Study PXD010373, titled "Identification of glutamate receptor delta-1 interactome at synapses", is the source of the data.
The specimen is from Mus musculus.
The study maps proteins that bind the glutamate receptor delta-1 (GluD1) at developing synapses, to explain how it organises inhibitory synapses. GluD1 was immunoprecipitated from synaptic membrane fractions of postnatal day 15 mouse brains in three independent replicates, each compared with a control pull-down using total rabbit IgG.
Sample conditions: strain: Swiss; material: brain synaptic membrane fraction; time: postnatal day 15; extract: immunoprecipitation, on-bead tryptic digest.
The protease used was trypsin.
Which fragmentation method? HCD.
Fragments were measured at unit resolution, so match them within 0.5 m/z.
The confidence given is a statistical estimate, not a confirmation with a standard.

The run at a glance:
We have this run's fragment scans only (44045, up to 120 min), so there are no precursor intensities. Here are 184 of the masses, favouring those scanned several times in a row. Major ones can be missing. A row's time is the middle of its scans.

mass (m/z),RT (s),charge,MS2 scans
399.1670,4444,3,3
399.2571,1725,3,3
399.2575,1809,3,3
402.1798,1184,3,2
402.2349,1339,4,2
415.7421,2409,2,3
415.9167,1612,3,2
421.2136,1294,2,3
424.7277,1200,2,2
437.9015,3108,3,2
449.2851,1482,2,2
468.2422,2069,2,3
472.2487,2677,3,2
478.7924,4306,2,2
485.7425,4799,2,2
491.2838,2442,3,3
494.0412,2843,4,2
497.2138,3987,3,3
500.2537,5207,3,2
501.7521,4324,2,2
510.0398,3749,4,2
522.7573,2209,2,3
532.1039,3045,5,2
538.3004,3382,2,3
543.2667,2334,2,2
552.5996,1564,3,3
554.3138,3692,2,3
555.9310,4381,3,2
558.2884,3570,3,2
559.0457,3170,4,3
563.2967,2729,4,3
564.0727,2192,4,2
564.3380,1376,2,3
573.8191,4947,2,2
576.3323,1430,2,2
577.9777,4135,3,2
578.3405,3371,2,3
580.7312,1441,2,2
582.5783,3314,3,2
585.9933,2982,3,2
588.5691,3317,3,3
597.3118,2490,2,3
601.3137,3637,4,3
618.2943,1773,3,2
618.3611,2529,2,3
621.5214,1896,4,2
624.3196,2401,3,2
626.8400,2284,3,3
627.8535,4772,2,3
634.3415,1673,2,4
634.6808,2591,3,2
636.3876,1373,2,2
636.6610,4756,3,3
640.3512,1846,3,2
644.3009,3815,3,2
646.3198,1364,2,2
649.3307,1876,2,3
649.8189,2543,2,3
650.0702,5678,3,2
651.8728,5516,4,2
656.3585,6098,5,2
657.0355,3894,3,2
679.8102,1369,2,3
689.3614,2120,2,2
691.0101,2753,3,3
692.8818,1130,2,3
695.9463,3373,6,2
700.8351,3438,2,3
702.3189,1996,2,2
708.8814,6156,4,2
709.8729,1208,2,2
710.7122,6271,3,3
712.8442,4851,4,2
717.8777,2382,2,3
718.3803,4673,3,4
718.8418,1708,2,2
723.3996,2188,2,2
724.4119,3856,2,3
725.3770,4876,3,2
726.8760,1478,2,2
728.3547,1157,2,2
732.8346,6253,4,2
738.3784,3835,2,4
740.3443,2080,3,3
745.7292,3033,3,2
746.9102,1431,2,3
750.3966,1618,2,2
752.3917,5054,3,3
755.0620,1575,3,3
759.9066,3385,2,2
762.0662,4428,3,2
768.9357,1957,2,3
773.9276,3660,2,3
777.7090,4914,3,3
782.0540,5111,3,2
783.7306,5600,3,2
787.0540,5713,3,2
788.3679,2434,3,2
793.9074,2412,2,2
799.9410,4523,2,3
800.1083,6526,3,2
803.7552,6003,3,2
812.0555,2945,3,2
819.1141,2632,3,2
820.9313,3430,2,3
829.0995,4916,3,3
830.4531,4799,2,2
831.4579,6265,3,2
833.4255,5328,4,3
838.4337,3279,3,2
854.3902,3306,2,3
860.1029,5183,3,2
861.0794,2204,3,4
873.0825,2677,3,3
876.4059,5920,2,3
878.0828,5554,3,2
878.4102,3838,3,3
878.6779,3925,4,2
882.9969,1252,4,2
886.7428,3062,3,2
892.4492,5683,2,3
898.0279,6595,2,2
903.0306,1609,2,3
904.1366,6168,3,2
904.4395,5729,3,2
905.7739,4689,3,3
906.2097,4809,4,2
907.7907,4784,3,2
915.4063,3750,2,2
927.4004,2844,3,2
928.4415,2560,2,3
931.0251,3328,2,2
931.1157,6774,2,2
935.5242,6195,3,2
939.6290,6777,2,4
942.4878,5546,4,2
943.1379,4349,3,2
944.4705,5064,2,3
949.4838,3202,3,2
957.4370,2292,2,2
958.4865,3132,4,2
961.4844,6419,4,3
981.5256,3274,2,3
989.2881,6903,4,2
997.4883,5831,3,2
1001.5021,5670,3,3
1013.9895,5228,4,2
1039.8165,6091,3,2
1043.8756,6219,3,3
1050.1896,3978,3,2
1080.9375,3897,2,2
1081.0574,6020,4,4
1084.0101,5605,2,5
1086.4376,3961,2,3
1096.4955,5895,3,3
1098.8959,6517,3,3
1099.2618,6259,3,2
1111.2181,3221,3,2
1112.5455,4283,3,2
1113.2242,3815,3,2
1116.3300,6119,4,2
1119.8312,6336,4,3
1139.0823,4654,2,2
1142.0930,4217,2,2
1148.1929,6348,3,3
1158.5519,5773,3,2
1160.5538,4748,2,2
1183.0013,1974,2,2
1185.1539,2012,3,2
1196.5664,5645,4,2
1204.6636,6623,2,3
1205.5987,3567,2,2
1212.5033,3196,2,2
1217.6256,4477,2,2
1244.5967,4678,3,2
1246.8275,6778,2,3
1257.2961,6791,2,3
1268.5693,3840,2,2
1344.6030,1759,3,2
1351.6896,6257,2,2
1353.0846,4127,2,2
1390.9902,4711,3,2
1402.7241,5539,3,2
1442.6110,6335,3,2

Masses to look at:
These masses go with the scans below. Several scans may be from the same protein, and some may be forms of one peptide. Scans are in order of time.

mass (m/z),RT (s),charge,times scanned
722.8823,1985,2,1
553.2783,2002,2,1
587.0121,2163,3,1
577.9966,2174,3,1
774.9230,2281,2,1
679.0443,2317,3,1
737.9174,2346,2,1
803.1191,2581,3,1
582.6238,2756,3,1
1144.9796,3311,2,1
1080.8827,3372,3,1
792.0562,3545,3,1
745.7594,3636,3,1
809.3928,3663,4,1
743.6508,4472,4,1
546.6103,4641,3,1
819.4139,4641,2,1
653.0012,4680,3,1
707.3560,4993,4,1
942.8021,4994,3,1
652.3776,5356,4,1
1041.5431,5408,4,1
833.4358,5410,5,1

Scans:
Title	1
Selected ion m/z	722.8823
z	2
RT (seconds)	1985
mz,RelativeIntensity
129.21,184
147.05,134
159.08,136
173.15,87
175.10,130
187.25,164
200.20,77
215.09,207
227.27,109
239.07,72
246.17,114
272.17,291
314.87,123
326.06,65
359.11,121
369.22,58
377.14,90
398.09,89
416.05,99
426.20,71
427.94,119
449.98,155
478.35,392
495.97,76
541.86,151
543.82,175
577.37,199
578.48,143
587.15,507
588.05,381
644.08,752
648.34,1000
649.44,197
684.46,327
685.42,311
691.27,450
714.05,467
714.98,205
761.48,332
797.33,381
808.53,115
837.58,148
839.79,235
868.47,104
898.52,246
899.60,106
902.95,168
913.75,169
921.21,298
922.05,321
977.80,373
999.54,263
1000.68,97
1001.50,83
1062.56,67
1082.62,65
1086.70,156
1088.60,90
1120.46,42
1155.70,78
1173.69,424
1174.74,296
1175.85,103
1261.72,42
Peptide: SAISSTHIAVTMAR
ID confidence: high, 99%
Competing matches: none
Protein: Neurocan core protein (Ncan, P55066)
Fragment annotation: 175.10 is y1; 246.17 is y2; 377.14 is y3; 478.35 is y4; 577.37 is y5; 648.34 is y6; 761.48 is y7; 898.52 is y8; 449.98 is y8++; 999.54 is y9; 1086.70 is y10; 543.82 is y10++; 1173.69 is y11; 587.15 is y11++; 644.08 is y12++; 159.08 is b2; 272.17 is b3; 684.46 is b7; 797.33 is b8; 868.47 is b9; 1155.70 is y11-H2O; 714.05 is parent-H2O++; 649.44 is y6 M+1; 899.60 is y8 M+1; 1000.68 is y9 M+1; 1174.74 is y11 M+1

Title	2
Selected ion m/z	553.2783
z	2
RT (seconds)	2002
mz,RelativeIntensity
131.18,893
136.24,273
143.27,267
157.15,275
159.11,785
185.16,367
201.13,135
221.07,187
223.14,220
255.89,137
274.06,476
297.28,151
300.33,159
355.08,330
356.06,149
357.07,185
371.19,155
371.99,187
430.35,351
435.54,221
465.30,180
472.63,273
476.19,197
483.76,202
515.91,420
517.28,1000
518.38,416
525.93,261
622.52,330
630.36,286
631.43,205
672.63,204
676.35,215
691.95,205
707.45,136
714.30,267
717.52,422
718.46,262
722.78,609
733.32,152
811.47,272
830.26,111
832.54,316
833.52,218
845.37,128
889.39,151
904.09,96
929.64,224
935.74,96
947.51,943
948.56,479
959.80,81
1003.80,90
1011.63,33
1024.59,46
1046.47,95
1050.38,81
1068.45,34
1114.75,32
Peptide: SADDSLSGVVR
ID confidence: high, 99%
Competing matches: none
Protein: Lethal(2) giant larvae protein homolog 1 (Llgl1, Q80Y17)
Fragment annotation: 430.35 is y4; 517.28 is y5; 630.36 is y6; 717.52 is y7; 832.54 is y8; 947.51 is y9; 159.11 is b2; 476.19 is b5; 676.35 is b7; 733.32 is b8; 157.15 is y1-H2O; 371.19 is b4-H2O; 131.18 is a2; 274.06 is b3 or y2; 518.38 is y5 M+1; 833.52 is y8 M+1; 948.56 is y9 M+1

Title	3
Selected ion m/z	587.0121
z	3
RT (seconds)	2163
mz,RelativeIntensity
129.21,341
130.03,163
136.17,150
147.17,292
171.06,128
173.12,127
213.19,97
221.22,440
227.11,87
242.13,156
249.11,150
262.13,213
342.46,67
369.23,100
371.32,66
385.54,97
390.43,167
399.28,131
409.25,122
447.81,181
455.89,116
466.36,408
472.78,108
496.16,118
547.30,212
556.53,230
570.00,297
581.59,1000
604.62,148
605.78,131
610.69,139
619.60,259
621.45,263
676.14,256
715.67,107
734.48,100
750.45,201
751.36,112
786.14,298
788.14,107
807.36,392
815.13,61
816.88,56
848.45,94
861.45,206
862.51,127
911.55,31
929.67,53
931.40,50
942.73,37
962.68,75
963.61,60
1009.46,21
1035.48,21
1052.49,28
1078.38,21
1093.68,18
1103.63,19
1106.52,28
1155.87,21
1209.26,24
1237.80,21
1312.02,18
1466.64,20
Peptide: unidentified

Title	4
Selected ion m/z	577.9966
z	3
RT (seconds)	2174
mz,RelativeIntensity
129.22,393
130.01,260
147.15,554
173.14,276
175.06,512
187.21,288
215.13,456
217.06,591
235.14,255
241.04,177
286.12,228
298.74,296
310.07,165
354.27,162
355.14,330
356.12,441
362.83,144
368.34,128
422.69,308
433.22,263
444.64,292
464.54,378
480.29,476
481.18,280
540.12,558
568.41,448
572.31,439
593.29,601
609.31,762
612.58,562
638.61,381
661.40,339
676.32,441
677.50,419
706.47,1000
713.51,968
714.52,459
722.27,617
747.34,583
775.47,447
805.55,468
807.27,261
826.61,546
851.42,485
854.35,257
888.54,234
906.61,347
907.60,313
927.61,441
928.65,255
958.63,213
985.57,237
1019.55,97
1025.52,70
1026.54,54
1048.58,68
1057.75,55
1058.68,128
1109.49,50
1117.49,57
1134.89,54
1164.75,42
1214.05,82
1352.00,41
Peptide: TRYTALVTLTTQHVK
ID confidence: high, 99%
Competing matches: none
Protein: Microtubule-actin cross-linking factor 1, isoforms 1/2/3/4 (Macf1, Q9QXZ0)
Fragment annotation: 147.15 is y1; 612.58 is y5; 713.51 is y6; 826.61 is y7; 927.61 is y8; 464.54 is y8++; 310.07 is y8+++; 593.29 is b5; 706.47 is b6; 805.55 is b7; 906.61 is b8; 1019.55 is b9; 129.22 is y1-H2O; 807.27 is y14-H2O++; 888.54 is b8-H2O; 572.31 is parent-H2O+++; 714.52 is y6 M+1; 928.65 is y8 M+1

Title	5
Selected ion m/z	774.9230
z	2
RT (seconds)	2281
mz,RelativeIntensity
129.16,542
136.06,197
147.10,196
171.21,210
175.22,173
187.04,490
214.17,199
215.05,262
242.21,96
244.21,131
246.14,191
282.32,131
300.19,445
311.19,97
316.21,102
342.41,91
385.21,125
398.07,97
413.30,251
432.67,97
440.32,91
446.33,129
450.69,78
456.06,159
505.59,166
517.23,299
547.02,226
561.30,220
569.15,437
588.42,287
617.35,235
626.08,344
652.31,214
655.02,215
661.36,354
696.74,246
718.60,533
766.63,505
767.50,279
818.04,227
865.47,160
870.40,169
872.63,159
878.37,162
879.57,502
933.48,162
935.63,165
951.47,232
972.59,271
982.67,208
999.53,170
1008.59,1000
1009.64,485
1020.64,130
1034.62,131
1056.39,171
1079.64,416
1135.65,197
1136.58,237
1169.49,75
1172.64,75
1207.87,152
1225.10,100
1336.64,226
Peptide: LGELKEQYAASLAR
ID confidence: high, 99%
Competing matches: none
Protein: Microtubule-actin cross-linking factor 1, isoforms 1/2/3/4 (Macf1, Q9QXZ0)
Fragment annotation: 175.22 is y1; 246.14 is y2; 446.33 is y4; 517.23 is y5; 588.42 is y6; 879.57 is y8; 440.32 is y8++; 1008.59 is y9; 1136.58 is y10; 569.15 is y10++; 718.60 is y13++; 171.21 is b2; 300.19 is b3; 413.30 is b4; 1172.64 is b11-H2O; 385.21 is a4; 136.06 is Imm-Y; 1009.64 is y9 M+1

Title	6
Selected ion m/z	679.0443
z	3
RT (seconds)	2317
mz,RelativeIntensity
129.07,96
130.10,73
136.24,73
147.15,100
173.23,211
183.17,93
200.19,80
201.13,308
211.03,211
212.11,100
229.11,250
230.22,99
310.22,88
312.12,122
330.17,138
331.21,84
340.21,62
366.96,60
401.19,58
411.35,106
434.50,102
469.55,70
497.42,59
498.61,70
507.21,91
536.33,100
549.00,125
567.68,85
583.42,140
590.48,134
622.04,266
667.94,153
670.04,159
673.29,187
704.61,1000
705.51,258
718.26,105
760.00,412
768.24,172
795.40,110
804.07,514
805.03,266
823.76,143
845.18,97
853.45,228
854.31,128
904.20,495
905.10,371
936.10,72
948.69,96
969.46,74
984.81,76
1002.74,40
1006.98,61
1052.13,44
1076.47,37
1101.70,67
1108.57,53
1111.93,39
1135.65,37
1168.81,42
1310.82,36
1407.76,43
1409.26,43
Peptide: VETVAQPAESLVDKAPKPR
ID confidence: high, 99%
Competing matches: none
Protein: MKIAA3013 protein (Scaf11, Q6ZPE9)
Fragment annotation: 497.42 is y4; 1310.82 is y12; 1407.76 is y13; 704.61 is y13++; 804.07 is y15++; 536.33 is y15+++; 853.45 is y16++; 904.20 is y17++; 229.11 is b2; 330.17 is b3; 211.03 is b2-H2O; 312.12 is b3-H2O; 411.35 is b4-H2O; 1108.57 is b11-NH3; 201.13 is a2; 401.19 is a4; 507.21 is b10++ or y14-NH3+++; 673.29 is parent-H2O+++

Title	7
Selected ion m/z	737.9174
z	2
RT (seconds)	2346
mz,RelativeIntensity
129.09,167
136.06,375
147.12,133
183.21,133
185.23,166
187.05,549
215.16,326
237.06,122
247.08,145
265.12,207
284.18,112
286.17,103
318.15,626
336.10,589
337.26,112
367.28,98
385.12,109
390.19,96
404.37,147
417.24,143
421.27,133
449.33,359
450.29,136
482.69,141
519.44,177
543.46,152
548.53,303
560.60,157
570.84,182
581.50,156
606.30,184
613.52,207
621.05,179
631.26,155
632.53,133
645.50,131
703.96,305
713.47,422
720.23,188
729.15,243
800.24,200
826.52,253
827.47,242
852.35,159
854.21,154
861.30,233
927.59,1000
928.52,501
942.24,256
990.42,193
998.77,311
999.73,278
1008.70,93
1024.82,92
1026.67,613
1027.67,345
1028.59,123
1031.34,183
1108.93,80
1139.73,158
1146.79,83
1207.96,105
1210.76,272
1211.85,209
Compared with scan 4, this peptide measures about 257.15 Da lighter. The peaks in common include scan 4's y1, y6, y7 and y8. Moved by the same mass: that scan's b5 to 336.10 (b3 here), b6 to 449.33 (b4 here), b7 to 548.53 (b5 here).
Peptide: YTALVTLTTQHVK
ID confidence: high, 99%
Competing matches: none
Protein: Microtubule-actin cross-linking factor 1, isoforms 1/2/3/4 (Macf1, Q9QXZ0)
Fragment annotation: 147.12 is y1; 713.47 is y6; 826.52 is y7; 927.59 is y8; 1026.67 is y9; 1139.73 is y10; 1210.76 is y11; 265.12 is b2; 336.10 is b3; 449.33 is b4; 548.53 is b5; 129.09 is y1-H2O; 247.08 is b2-H2O; 318.15 is b3-H2O; 421.27 is a4; 729.15 is parent-H2O++; 450.29 is b4 M+1; 928.52 is y8 M+1; 1027.67 is y9 M+1; 1211.85 is y11 M+1

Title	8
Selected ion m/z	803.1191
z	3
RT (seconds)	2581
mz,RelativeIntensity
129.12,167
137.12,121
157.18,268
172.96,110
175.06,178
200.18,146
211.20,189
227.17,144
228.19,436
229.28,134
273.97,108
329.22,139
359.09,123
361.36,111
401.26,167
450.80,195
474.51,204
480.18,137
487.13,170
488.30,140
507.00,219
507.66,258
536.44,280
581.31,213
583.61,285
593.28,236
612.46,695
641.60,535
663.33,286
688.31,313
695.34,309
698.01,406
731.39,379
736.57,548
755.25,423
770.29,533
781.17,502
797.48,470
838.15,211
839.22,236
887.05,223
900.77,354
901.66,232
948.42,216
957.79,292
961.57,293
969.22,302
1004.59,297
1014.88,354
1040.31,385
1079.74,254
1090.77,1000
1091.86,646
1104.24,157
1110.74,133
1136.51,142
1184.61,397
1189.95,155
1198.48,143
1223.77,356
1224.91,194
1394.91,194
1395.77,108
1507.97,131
Peptide: VQTASGQRQDLPILVAKDNVVR
ID confidence: high, 99%
Competing matches: none
Protein: Neurocan core protein (Ncan, P55066)
Fragment annotation: 175.06 is y1; 401.26 is y7++; 900.77 is y8; 450.80 is y8++; 507.66 is y9++; 1223.77 is y11; 612.46 is y11++; 1004.59 is y18++; 1040.31 is y19++; 1090.77 is y20++; 770.29 is y21+++; 228.19 is b2; 329.22 is b3; 536.44 is b10++; 1184.61 is b11; 593.28 is b11++; 641.60 is b12++; 1394.91 is b13; 698.01 is b13++; 1507.97 is b14; 157.18 is y1-H2O; 211.20 is b2-NH3; 200.18 is a2; 487.13 is b5 or y4; 797.48 is parent-H2O+++; 901.66 is y8 M+1; 1224.91 is y11 M+1; 1395.77 is b13 M+1

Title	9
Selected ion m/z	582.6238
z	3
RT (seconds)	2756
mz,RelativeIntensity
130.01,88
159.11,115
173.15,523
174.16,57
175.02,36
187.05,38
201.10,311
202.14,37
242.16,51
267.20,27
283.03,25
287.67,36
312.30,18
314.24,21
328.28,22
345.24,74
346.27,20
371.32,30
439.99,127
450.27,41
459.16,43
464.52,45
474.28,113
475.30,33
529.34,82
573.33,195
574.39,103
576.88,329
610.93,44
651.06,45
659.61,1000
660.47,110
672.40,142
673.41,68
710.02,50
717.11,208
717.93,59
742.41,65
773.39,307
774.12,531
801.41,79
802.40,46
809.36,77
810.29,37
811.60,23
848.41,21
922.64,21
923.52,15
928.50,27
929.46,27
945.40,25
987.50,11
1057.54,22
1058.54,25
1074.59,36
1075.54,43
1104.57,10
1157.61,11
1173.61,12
Peptide: QGSRQDSWEVVEGLR
ID confidence: high, 99%
Competing matches: none
Protein: Oxysterol-binding protein-related protein 3 (Osbpl3, Q9DBS9)
Fragment annotation: 345.24 is y3; 173.15 is y3++; 474.28 is y4; 573.33 is y5; 672.40 is y6; 801.41 is y7; 987.50 is y8; 659.61 is y11++; 809.36 is y14++; 945.40 is b8; 1173.61 is b10; 371.32 is b7-H2O++; 576.88 is parent-H2O+++; 159.11 is Imm-W; 475.30 is y4 M+1; 673.41 is y6 M+1; 802.40 is y7 M+1

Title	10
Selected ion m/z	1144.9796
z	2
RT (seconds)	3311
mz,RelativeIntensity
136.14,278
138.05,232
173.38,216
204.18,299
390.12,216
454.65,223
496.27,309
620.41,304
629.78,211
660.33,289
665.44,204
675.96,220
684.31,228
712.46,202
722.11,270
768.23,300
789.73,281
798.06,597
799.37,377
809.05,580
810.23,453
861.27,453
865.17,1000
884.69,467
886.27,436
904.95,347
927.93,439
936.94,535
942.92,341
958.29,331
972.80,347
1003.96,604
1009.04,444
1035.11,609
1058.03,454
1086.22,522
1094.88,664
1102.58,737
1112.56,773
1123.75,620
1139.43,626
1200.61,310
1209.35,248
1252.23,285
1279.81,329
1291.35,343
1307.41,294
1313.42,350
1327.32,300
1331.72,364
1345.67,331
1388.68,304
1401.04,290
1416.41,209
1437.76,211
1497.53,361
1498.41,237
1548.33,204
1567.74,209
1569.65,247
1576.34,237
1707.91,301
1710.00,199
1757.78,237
Peptide: unknown

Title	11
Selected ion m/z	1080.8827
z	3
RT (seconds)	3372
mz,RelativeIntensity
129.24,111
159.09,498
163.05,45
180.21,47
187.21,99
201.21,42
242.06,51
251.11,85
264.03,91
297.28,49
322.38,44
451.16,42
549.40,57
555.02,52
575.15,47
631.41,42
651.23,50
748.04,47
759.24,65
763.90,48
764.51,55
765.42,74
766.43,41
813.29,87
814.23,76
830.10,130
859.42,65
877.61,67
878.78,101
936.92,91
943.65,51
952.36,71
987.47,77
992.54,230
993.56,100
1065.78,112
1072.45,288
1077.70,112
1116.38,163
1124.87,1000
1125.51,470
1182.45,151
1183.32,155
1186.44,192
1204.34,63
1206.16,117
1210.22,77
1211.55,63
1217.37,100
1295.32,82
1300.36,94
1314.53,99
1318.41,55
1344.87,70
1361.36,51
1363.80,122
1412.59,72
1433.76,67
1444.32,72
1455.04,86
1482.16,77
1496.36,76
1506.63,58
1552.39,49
Peptide: IHAESLLLDPPAVPKPGDNLAEENSRDEGR at M+1
ID confidence: fairly high, 90%
Competing matches: none
Protein: Oxysterol-binding protein-related protein 3 (Osbpl3, Q9DBS9)
Fragment annotation: 830.10 is y15++; 1124.87 is y21++; 1182.45 is y22++; 1295.32 is y24++; 251.11 is b2; 322.38 is b3; 451.16 is b4; 651.23 is b6; 764.51 is b7; 877.61 is b8; 992.54 is b9; 1186.44 is b11; 1204.34 is b23++; 993.56 is b9 M+1

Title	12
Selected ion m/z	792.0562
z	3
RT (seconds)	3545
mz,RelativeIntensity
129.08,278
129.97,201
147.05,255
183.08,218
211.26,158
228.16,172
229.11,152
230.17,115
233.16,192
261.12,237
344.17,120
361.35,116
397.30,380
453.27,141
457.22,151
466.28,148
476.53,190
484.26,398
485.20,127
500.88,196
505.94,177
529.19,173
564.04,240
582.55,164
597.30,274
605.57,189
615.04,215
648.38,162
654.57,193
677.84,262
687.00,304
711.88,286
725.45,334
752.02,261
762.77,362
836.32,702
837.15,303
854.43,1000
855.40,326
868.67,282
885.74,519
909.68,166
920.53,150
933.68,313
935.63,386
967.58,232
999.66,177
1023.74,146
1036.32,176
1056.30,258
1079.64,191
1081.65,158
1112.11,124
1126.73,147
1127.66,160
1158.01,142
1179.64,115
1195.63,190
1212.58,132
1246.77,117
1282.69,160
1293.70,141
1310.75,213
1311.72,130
Peptide: AASSPSNPAALPVASDSSPM(ox)GSKTK
ID confidence: low, 45%
Competing matches: none
Protein: Retinoic acid-induced protein 1 (Rai1, Q61818), if the peptide is right
Fragment annotation: 147.05 is y1; 1310.75 is y13; 654.57 is y20+++; 687.00 is y21+++; 615.04 is b7; 967.58 is b11; 484.26 is b11++; 582.55 is b13++; 762.77 is b17++; 129.08 is y1-H2O; 1036.32 is y10-NH3; 752.02 is y15-H2O++; 836.32 is b10-H2O; 597.30 is b7-H2O or y12-H2O++; 854.43 is b10 or b19++; 837.15 is b10-H2O M+1; 1311.72 is y13 M+1

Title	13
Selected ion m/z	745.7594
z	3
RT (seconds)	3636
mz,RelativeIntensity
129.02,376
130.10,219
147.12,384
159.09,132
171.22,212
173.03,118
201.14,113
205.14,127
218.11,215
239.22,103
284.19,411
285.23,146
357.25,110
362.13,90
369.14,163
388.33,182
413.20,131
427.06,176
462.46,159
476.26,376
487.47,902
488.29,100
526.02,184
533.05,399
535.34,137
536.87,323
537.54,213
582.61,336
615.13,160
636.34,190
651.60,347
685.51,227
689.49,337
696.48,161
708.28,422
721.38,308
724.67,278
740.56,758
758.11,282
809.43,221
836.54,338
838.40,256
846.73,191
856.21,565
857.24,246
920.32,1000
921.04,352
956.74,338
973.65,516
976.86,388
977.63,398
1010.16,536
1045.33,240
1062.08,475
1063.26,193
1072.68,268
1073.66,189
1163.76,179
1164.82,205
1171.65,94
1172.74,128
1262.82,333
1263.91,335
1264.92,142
Peptide: IGLIQGNRVLVVHDGFEGLAK
ID confidence: high, 99%
Competing matches: none
Protein: ATP-dependent 6-phosphofructokinase, muscle type (Pfkm, P47857)
Fragment annotation: 147.12 is y1; 218.11 is y2; 388.33 is y4; 721.38 is y7; 836.54 is y8; 973.65 is y9; 487.47 is y9++; 1072.68 is y10; 536.87 is y10++; 1171.65 is y11; 856.21 is y16++; 920.32 is y17++; 976.86 is y18++; 651.60 is y18+++; 1062.08 is y20++; 708.28 is y20+++; 171.22 is b2; 284.19 is b3; 696.48 is b7; 427.06 is b8++; 476.26 is b9++; 533.05 is b10++; 1163.76 is b11; 582.61 is b11++; 1262.82 is b12; 758.11 is b14++; 1045.33 is b20++; 201.14 is y2-NH3; 1073.66 is y10 M+1

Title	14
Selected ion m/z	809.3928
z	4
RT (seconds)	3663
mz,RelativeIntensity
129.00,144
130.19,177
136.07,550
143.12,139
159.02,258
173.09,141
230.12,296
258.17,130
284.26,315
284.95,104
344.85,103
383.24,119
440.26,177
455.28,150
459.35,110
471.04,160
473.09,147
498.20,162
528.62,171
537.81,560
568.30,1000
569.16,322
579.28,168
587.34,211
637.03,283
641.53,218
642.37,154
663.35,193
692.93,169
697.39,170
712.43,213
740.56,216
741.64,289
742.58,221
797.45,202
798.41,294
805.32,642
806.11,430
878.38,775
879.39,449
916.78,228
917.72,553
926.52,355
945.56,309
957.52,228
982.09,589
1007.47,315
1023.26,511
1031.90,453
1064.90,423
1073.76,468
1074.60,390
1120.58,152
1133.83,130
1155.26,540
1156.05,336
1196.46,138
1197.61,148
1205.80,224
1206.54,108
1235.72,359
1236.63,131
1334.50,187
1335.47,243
Peptide: QGSRQDSWEVVEGLRGEMTYTQEPPVQK
ID confidence: fairly high, 90%
Competing matches: none
Protein: Oxysterol-binding protein-related protein 3 (Osbpl3, Q9DBS9)
Fragment annotation: 568.30 is y5; 284.95 is y5++; 697.39 is y6; 926.52 is y8; 917.72 is y16++; 982.09 is y17++; 1031.90 is y18++; 945.56 is b8; 537.81 is b9++; 637.03 is b11++; 957.52 is b17++; 1023.26 is b18++; 1073.76 is b19++; 1155.26 is b20++; 1205.80 is b21++; 1334.50 is b23++; 130.19 is y1-NH3; 258.17 is y2-NH3; 587.34 is b10++ or y15-H2O+++; 805.32 is parent-H2O++++; 136.07 is Imm-Y; 159.02 is Imm-W; 569.16 is y5 M+1

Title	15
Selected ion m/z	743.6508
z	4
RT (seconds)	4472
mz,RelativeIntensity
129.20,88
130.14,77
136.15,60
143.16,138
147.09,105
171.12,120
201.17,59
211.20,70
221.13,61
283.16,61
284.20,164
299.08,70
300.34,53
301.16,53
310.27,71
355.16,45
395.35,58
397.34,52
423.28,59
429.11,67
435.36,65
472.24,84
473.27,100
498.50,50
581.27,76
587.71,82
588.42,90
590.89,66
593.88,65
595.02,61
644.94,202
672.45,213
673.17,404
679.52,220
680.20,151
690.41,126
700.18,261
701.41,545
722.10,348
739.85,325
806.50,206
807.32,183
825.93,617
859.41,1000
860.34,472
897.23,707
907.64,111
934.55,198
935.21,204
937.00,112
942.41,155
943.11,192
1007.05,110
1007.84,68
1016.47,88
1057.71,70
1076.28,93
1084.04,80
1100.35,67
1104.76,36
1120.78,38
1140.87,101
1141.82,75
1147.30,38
Peptide: GLLLTGHEDGTVRFWDASGVALRPLYK
ID confidence: high, 99%
Competing matches: none
Protein: Lethal(2) giant larvae protein homolog 1 (Llgl1, Q80Y17)
Fragment annotation: 147.09 is y1; 310.27 is y2; 423.28 is y3; 395.35 is y6++; 1016.47 is y9; 679.52 is y18+++; 1076.28 is y19++; 1140.87 is y20++; 806.50 is y21+++; 859.41 is y23+++; 897.23 is y24+++; 171.12 is b2; 284.20 is b3; 397.34 is b4; 498.50 is b5; 935.21 is b17++; 1007.05 is b19++; 129.20 is y1-H2O; 143.16 is a2; 136.15 is Imm-Y

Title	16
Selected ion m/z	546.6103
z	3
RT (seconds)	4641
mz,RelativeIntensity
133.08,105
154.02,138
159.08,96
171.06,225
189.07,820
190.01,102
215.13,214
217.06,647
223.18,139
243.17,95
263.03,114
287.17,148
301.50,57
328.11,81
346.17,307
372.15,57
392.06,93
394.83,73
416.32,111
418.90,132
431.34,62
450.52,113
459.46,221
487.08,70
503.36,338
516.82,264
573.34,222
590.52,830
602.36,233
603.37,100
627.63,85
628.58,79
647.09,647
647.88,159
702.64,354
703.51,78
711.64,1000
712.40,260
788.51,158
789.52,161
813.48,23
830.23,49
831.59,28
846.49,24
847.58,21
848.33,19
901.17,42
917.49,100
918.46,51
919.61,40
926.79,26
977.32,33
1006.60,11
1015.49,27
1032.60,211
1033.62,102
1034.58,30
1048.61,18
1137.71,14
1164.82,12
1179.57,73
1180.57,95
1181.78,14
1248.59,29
Peptide: SEELFDEWVSKLR
ID confidence: high, 99%
Competing matches: none
Protein: Oxysterol-binding protein-related protein 3 (Osbpl3, Q9DBS9)
Fragment annotation: 416.32 is y3; 503.36 is y4; 602.36 is y5; 788.51 is y6; 394.83 is y6++; 917.49 is y7; 459.46 is y7++; 1032.60 is y8; 516.82 is y8++; 1179.57 is y9; 590.52 is y9++; 647.09 is y10++; 711.64 is y11++; 217.06 is b2; 346.17 is b3; 450.52 is y7-H2O++; 1015.49 is y8-NH3; 702.64 is y11-H2O++; 328.11 is b3-H2O; 189.07 is a2; 159.08 is Imm-W; 603.37 is y5 M+1; 918.46 is y7 M+1; 1033.62 is y8 M+1

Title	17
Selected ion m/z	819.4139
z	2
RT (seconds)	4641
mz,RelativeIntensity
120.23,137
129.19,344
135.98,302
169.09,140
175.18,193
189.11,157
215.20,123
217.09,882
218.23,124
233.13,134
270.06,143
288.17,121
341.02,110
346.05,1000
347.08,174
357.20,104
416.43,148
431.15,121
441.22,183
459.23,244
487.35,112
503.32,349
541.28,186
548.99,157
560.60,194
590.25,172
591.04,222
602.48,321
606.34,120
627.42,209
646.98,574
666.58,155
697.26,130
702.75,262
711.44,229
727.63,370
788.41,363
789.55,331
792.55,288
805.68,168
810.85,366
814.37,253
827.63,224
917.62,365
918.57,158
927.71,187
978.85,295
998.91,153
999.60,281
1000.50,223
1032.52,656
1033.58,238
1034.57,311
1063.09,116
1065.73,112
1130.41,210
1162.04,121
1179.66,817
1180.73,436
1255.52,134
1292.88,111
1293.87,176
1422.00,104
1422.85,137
The same neutral mass as scan 16, in a different charge state and at about the same time. The peaks in common include scan 16's y5, y6, y7, y8, y9, y9++, y10++ and y11++.
Peptide: SEELFDEWVSKLR
ID confidence: high, 99%
Competing matches: none
Protein: Oxysterol-binding protein-related protein 3 (Osbpl3, Q9DBS9)
Fragment annotation: 175.18 is y1; 288.17 is y2; 416.43 is y3; 503.32 is y4; 602.48 is y5; 788.41 is y6; 917.62 is y7; 1032.52 is y8; 1179.66 is y9; 590.25 is y9++; 646.98 is y10++; 711.44 is y11++; 217.09 is b2; 346.05 is b3; 459.23 is b4; 606.34 is b5; 441.22 is b4-H2O; 189.11 is a2; 431.15 is a4; 810.85 is parent-H2O++; 120.23 is Imm-F; 918.57 is y7 M+1; 1033.58 is y8 M+1; 1180.73 is y9 M+1

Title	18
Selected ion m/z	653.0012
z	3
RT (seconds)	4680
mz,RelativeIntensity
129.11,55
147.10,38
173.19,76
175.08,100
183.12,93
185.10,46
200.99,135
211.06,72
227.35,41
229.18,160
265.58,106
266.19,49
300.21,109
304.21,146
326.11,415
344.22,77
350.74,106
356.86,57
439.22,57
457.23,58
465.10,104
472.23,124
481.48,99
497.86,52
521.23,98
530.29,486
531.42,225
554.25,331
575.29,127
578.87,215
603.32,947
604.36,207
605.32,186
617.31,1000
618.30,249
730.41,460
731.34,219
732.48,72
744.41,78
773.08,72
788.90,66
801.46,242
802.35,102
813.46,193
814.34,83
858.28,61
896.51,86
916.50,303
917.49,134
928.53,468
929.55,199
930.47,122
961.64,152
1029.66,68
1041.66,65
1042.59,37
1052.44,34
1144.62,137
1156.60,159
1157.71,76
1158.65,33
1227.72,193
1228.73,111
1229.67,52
Peptide: RMLAMPLDLDALSPEER
ID confidence: high, 99%
Competing matches: none
Protein: Large ribosomal subunit protein mL55 (Mrpl55, Q9CZ83)
Fragment annotation: 175.08 is y1; 304.21 is y2; 530.29 is y4; 265.58 is y4++; 617.31 is y5; 730.41 is y6; 801.46 is y7; 916.50 is y8; 1029.66 is y9; 1144.62 is y10; 472.23 is b4; 603.32 is b5; 350.74 is b6++; 813.46 is b7; 928.53 is b8; 465.10 is b8++; 1041.66 is b9; 521.23 is b9++; 1156.60 is b10; 578.87 is b10++; 1227.72 is b11; 129.11 is a1; 531.42 is y4 M+1; 604.36 is b5 M+1; 618.30 is y5 M+1; 731.34 is y6 M+1; 802.35 is y7 M+1; 814.34 is b7 M+1; 917.49 is y8 M+1; 929.55 is b8 M+1; 1042.59 is b9 M+1; 1157.71 is b10 M+1; 1228.73 is b11 M+1

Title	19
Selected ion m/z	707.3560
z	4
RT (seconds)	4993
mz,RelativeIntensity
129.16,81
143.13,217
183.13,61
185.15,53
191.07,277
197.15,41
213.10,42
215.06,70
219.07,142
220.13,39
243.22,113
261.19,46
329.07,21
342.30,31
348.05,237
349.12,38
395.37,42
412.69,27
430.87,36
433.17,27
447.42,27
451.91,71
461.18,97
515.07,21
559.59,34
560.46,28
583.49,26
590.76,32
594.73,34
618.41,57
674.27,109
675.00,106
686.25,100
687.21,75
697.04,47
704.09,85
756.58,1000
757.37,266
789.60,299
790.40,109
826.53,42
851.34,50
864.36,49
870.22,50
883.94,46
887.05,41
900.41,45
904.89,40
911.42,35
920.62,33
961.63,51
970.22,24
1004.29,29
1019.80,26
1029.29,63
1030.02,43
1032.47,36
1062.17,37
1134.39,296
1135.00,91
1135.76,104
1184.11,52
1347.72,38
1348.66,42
Peptide: SMEIVPIGTTHVTLPAFGDHFEWNK
ID confidence: high, 99%
Competing matches: none
Protein: Oxysterol-binding protein-related protein 3 (Osbpl3, Q9DBS9)
Fragment annotation: 261.19 is y2; 430.87 is y6++; 1032.47 is y8; 1347.72 is y11; 674.27 is y11++; 686.25 is y18+++; 1134.39 is y20++; 756.58 is y20+++; 219.07 is b2; 348.05 is b3; 461.18 is b4; 129.16 is y1-H2O; 243.22 is y2-H2O; 1348.66 is b13-H2O; 675.00 is b13-H2O++; 191.07 is a2

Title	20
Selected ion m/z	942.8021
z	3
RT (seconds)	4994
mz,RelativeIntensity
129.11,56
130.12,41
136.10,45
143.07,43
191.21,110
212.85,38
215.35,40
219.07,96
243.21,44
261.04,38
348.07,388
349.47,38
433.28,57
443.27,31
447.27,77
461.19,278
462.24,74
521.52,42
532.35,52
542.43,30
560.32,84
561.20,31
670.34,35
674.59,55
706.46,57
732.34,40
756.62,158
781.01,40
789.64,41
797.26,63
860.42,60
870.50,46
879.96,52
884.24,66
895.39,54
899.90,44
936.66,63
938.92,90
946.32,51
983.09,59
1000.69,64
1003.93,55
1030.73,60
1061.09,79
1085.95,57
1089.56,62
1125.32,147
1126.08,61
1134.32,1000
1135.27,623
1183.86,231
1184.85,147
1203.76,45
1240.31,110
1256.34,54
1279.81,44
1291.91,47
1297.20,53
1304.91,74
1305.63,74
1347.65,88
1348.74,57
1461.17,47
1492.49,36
Same neutral mass as scan 19, at another charge and at about the same time. Shared peaks include that scan's b2, b3, b4, y2, y11, y20++ and y20+++.
Peptide: SMEIVPIGTTHVTLPAFGDHFEWNK
ID confidence: high, 99%
Competing matches: none
Protein: Oxysterol-binding protein-related protein 3 (Osbpl3, Q9DBS9)
Fragment annotation: 261.04 is y2; 447.27 is y3; 860.42 is y6; 1347.65 is y11; 1000.69 is y17++; 1134.32 is y20++; 756.62 is y20+++; 1183.86 is y21++; 1240.31 is y22++; 1304.91 is y23++; 219.07 is b2; 348.07 is b3; 461.19 is b4; 560.32 is b5; 129.11 is y1-H2O; 243.21 is y2-H2O; 1125.32 is y20-H2O++; 443.27 is b4-H2O; 191.21 is a2; 462.24 is b4 M+1; 561.20 is b5 M+1

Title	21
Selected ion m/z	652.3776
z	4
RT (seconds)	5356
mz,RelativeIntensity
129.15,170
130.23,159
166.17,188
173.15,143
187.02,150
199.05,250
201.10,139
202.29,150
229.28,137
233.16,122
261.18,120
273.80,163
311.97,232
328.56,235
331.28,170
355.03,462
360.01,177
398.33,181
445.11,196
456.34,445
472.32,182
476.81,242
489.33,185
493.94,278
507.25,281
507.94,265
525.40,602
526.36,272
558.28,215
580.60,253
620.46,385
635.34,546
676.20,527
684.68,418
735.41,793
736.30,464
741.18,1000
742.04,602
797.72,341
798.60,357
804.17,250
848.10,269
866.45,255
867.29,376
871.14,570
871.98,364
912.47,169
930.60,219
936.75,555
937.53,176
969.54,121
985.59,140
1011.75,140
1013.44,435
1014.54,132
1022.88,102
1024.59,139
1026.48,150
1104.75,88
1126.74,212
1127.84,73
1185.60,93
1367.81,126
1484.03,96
Peptide: RTPGIPLMFIIQNTIVLDKPSPR
ID confidence: high, 99%
Competing matches: none
Protein: rRNA-processing protein UTP23 homolog (Utp23, Q9CX11)
Fragment annotation: 456.34 is y4; 1024.59 is y9; 797.72 is y14++; 871.14 is y15++; 936.75 is y16++; 355.03 is b3; 525.40 is b5; 311.97 is b6++; 735.41 is b7; 866.45 is b8; 1013.44 is b9; 129.15 is a1; 985.59 is a9; 507.25 is b5-H2O or b9++; 620.46 is y11++ or b11++; 684.68 is y12++ or b12++; 741.18 is y13++ or b13++; 1126.74 is y20++ or b10; 1367.81 is y12 or b12; 526.36 is b5 M+1; 736.30 is b7 M+1; 1014.54 is b9 M+1

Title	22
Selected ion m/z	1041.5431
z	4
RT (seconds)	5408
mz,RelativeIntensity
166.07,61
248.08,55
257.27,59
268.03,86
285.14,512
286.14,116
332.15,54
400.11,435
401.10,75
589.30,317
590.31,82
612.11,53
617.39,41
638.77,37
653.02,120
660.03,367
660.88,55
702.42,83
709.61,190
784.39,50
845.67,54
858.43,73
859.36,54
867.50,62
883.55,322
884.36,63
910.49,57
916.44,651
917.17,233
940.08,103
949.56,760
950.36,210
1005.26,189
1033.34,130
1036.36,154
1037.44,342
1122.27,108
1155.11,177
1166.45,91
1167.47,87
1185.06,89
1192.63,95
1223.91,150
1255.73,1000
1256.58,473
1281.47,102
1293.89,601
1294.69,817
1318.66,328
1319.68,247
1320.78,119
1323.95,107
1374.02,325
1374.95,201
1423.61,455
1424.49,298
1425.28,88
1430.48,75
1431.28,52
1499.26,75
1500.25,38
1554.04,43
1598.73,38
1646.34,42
Peptide: FHDPDSAVVAQHLTNTVFVDRALIVVPYAEGVIPDETK
ID confidence: high, 99%
Competing matches: none
Protein: Serine and arginine-rich splicing factor 11 (Srsf11, E9Q6E5)
Fragment annotation: 248.08 is y2; 589.30 is y5; 702.42 is y6; 858.43 is y8; 1318.66 is y12; 660.03 is y12++; 1430.48 is y26++; 1499.26 is y27++; 1598.73 is y29++; 1185.06 is y33+++; 1255.73 is y35+++; 1293.89 is y36+++; 285.14 is b2; 400.11 is b3; 612.11 is b5; 653.02 is b12++; 867.50 is b16++; 917.17 is b17++; 845.67 is b23+++; 883.55 is b24+++; 1423.61 is b26++; 949.56 is b26+++; 1192.63 is b33+++; 257.27 is a2; 709.61 is b13++ or y13++; 916.44 is y25+++ or b25+++; 1166.45 is y21++ or b21-H2O++; 1374.02 is y25++ or b25++; 401.10 is b3 M+1; 590.31 is y5 M+1; 1319.68 is y12 M+1

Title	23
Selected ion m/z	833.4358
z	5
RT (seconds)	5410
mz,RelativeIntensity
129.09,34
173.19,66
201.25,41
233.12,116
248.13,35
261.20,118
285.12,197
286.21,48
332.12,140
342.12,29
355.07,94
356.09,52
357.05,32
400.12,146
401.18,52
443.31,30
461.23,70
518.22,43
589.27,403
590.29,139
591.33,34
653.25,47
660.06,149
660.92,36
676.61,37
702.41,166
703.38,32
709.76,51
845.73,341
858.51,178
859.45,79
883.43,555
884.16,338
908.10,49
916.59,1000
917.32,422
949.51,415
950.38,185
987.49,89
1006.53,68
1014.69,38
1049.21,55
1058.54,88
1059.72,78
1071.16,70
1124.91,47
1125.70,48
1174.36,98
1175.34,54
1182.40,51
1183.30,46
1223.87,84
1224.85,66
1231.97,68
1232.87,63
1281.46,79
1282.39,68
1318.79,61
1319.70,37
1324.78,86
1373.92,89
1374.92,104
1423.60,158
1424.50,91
The same neutral mass as scan 22, in a different charge state and at about the same time. Recurring here: that scan's b24+++, b26++, b26+++, y2, y5, y6, y8 and y12++.
Peptide: FHDPDSAVVAQHLTNTVFVDRALIVVPYAEGVIPDETK
ID confidence: high, 99%
Competing matches: none
Protein: Serine and arginine-rich splicing factor 11 (Srsf11, E9Q6E5)
Fragment annotation: 248.13 is y2; 589.27 is y5; 702.41 is y6; 858.51 is y8; 987.49 is y9; 1058.54 is y10; 660.06 is y12++; 285.12 is b2; 400.12 is b3; 917.32 is b17++; 845.73 is b23+++; 883.43 is b24+++; 1423.60 is b26++; 949.51 is b26+++; 129.09 is y1-H2O; 916.59 is y25+++ or b25+++; 1373.92 is y25++ or b25++; 590.29 is y5 M+1; 703.38 is y6 M+1; 859.45 is y8 M+1

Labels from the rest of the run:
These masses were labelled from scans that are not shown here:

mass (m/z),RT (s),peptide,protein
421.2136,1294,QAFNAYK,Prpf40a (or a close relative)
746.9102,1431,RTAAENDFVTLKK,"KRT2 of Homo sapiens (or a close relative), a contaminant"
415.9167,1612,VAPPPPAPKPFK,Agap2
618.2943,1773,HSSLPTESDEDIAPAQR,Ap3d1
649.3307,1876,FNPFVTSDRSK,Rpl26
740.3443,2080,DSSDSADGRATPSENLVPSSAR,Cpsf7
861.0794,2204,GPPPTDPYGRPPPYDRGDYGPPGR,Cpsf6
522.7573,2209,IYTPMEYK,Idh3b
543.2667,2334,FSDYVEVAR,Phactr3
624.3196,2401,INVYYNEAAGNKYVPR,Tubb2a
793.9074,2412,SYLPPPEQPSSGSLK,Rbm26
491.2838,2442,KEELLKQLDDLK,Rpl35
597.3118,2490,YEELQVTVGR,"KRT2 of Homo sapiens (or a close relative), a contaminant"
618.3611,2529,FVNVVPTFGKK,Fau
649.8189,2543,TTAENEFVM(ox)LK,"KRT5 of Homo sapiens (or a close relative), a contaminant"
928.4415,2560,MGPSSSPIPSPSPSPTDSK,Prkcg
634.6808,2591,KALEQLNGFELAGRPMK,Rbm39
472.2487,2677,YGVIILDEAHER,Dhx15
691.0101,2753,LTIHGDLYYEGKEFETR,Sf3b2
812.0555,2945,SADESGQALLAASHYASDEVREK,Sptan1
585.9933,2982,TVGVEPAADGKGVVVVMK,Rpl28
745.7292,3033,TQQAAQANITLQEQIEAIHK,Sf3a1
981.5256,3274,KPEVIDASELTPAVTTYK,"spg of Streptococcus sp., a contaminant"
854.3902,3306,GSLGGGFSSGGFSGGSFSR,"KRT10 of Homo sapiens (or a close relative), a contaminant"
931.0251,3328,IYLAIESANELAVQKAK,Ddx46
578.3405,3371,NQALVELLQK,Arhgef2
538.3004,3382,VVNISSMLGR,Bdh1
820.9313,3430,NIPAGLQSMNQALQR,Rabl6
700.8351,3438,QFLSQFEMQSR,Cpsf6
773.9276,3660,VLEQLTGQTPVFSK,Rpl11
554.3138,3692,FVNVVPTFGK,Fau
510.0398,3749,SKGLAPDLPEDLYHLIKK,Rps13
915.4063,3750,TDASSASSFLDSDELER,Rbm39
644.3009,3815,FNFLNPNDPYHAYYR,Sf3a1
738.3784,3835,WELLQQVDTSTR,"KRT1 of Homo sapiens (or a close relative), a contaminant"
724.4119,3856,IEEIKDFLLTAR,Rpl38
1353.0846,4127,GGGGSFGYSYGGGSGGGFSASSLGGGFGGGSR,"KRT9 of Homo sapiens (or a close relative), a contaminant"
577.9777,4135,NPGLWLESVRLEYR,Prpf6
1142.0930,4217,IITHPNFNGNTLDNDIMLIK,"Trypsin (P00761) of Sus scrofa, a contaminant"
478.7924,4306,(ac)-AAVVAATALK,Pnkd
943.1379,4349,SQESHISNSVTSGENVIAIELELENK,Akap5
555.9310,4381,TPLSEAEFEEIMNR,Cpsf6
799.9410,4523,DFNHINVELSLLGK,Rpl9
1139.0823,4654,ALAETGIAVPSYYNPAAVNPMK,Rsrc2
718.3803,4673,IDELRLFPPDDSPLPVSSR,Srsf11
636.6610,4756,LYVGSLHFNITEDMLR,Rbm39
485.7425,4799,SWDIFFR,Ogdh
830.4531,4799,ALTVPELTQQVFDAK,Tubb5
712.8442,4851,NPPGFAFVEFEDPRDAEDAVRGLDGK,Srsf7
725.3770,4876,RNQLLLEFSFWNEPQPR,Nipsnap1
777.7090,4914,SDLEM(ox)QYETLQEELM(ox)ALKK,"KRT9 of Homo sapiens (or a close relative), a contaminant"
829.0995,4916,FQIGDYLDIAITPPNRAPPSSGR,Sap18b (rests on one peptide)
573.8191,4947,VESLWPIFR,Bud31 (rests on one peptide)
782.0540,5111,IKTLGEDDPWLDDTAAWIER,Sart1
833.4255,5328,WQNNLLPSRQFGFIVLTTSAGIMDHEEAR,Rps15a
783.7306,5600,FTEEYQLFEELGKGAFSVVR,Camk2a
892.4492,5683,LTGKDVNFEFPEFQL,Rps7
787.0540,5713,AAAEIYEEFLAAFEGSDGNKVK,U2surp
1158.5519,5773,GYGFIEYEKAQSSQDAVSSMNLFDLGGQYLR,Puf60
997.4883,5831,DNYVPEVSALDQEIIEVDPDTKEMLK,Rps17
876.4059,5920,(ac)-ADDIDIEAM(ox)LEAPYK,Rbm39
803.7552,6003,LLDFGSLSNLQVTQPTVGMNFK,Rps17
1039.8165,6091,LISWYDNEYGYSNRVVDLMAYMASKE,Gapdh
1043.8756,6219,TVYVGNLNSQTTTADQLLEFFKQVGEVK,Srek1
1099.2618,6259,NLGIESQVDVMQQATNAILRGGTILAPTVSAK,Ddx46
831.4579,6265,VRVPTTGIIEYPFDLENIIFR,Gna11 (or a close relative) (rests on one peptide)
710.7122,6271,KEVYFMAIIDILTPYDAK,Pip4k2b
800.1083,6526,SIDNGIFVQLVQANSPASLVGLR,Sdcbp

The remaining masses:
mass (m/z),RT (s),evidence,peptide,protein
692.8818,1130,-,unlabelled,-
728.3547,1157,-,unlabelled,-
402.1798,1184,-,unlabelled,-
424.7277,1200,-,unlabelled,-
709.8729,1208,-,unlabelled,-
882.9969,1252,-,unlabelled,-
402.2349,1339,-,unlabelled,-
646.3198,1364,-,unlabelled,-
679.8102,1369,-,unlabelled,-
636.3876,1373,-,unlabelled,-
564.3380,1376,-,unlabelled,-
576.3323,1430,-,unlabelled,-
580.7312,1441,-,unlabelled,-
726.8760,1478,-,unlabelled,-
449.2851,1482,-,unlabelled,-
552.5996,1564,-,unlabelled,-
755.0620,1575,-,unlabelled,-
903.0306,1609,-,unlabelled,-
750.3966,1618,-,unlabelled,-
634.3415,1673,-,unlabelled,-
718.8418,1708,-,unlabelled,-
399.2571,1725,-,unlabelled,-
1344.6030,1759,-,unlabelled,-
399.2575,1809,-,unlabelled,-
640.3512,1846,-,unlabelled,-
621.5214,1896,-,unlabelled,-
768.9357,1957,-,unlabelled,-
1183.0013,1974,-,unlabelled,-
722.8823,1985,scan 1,SAISSTHIAVTMAR,Ncan
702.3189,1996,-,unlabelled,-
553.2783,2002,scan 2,SADDSLSGVVR,Llgl1
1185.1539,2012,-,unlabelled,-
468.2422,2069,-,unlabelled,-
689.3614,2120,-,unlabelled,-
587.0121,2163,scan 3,unlabelled,-
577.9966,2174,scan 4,TRYTALVTLTTQHVK,Macf1
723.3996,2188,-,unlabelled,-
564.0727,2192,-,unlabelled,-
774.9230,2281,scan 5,LGELKEQYAASLAR,Macf1
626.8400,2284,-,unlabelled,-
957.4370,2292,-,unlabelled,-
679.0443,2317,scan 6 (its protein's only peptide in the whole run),VETVAQPAESLVDKAPKPR,Scaf11 (rests on one peptide)
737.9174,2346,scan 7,YTALVTLTTQHVK,Macf1
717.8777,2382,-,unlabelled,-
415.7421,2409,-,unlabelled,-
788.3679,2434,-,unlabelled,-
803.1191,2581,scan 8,VQTASGQRQDLPILVAKDNVVR,Ncan
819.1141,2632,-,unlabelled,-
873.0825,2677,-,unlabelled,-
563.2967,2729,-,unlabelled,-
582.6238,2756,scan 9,QGSRQDSWEVVEGLR,Osbpl3
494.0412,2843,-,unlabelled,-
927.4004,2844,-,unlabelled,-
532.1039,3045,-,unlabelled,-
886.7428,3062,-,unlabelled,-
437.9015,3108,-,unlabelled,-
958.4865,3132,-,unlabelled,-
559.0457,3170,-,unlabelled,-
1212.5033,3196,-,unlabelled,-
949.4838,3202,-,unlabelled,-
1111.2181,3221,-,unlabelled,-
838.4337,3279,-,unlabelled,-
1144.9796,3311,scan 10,unlabelled,-
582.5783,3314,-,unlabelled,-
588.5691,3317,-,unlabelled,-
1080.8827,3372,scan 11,IHAESLLLDPPAVPKPGDNLAEENSRDEGR at M+1,Osbpl3
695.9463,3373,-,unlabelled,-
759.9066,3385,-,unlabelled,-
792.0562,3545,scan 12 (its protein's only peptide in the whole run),AASSPSNPAALPVASDSSPM(ox)GSKTK (only a guess),"Rai1, if the peptide is right (rests on one peptide)"
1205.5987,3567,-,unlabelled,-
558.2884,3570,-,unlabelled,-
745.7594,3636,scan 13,IGLIQGNRVLVVHDGFEGLAK,Pfkm
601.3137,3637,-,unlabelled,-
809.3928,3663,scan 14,QGSRQDSWEVVEGLRGEMTYTQEPPVQK,Osbpl3
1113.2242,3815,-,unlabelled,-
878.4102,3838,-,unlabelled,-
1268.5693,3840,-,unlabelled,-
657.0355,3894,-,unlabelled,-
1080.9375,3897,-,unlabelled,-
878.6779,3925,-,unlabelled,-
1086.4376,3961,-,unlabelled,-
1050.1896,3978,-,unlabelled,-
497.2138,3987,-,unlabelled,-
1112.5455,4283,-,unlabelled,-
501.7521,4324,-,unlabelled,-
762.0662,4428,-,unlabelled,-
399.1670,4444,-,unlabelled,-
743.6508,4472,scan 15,GLLLTGHEDGTVRFWDASGVALRPLYK,Llgl1
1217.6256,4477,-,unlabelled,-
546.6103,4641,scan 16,SEELFDEWVSKLR,Osbpl3
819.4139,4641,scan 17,SEELFDEWVSKLR,Osbpl3
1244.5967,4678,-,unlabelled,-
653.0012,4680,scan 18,RMLAMPLDLDALSPEER,Mrpl55
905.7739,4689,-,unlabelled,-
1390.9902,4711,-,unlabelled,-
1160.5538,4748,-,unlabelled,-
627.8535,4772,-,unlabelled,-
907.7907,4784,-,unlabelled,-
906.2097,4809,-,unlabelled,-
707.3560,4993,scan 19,SMEIVPIGTTHVTLPAFGDHFEWNK,Osbpl3
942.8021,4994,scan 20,SMEIVPIGTTHVTLPAFGDHFEWNK,Osbpl3
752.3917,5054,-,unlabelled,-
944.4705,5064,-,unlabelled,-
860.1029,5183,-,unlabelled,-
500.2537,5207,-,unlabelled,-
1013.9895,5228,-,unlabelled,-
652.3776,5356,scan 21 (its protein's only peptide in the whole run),RTPGIPLMFIIQNTIVLDKPSPR,Utp23 (rests on one peptide)
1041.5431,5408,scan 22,FHDPDSAVVAQHLTNTVFVDRALIVVPYAEGVIPDETK,Srsf11
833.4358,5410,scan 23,FHDPDSAVVAQHLTNTVFVDRALIVVPYAEGVIPDETK,Srsf11
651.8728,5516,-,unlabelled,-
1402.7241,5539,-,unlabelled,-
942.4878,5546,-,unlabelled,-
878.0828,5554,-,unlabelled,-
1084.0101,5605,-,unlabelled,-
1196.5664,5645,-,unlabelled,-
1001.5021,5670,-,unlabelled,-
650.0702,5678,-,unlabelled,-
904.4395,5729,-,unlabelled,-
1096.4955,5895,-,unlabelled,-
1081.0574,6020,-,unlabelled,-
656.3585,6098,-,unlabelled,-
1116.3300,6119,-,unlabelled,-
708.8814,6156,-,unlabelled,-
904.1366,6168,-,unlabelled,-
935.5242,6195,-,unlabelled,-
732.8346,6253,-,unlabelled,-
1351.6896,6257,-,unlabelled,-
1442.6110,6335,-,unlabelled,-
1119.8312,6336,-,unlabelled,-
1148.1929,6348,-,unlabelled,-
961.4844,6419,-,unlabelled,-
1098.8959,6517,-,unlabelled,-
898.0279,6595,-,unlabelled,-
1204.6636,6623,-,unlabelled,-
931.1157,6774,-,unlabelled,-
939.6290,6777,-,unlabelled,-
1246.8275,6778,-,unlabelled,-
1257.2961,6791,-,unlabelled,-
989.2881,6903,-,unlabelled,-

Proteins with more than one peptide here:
- Scans 1 and 8: 2 peptides of Neurocan core protein (Ncan, P55066). These scans cover residues 80-101 and 845-858 of its 1268 residues.
- Scans 2 and 15: 2 peptides of Lethal(2) giant larvae protein homolog 1 (Llgl1, Q80Y17). These scans cover residues 445-471 and 713-723 of its 1036 residues.
- Scans 4, 5 and 7: 3 peptides of Microtubule-actin cross-linking factor 1, isoforms 1/2/3/4 (Macf1, Q9QXZ0). These scans cover residues 1390-1404 and 3818-3831 of its 7354 residues.
- Scans 9, 11, 14, 16, 17, 19 and 20: 5 peptides of Oxysterol-binding protein-related protein 3 (Osbpl3, Q9DBS9). These scans cover residues 27-54, 129-141, 369-398 and 629-653 of its 855 residues.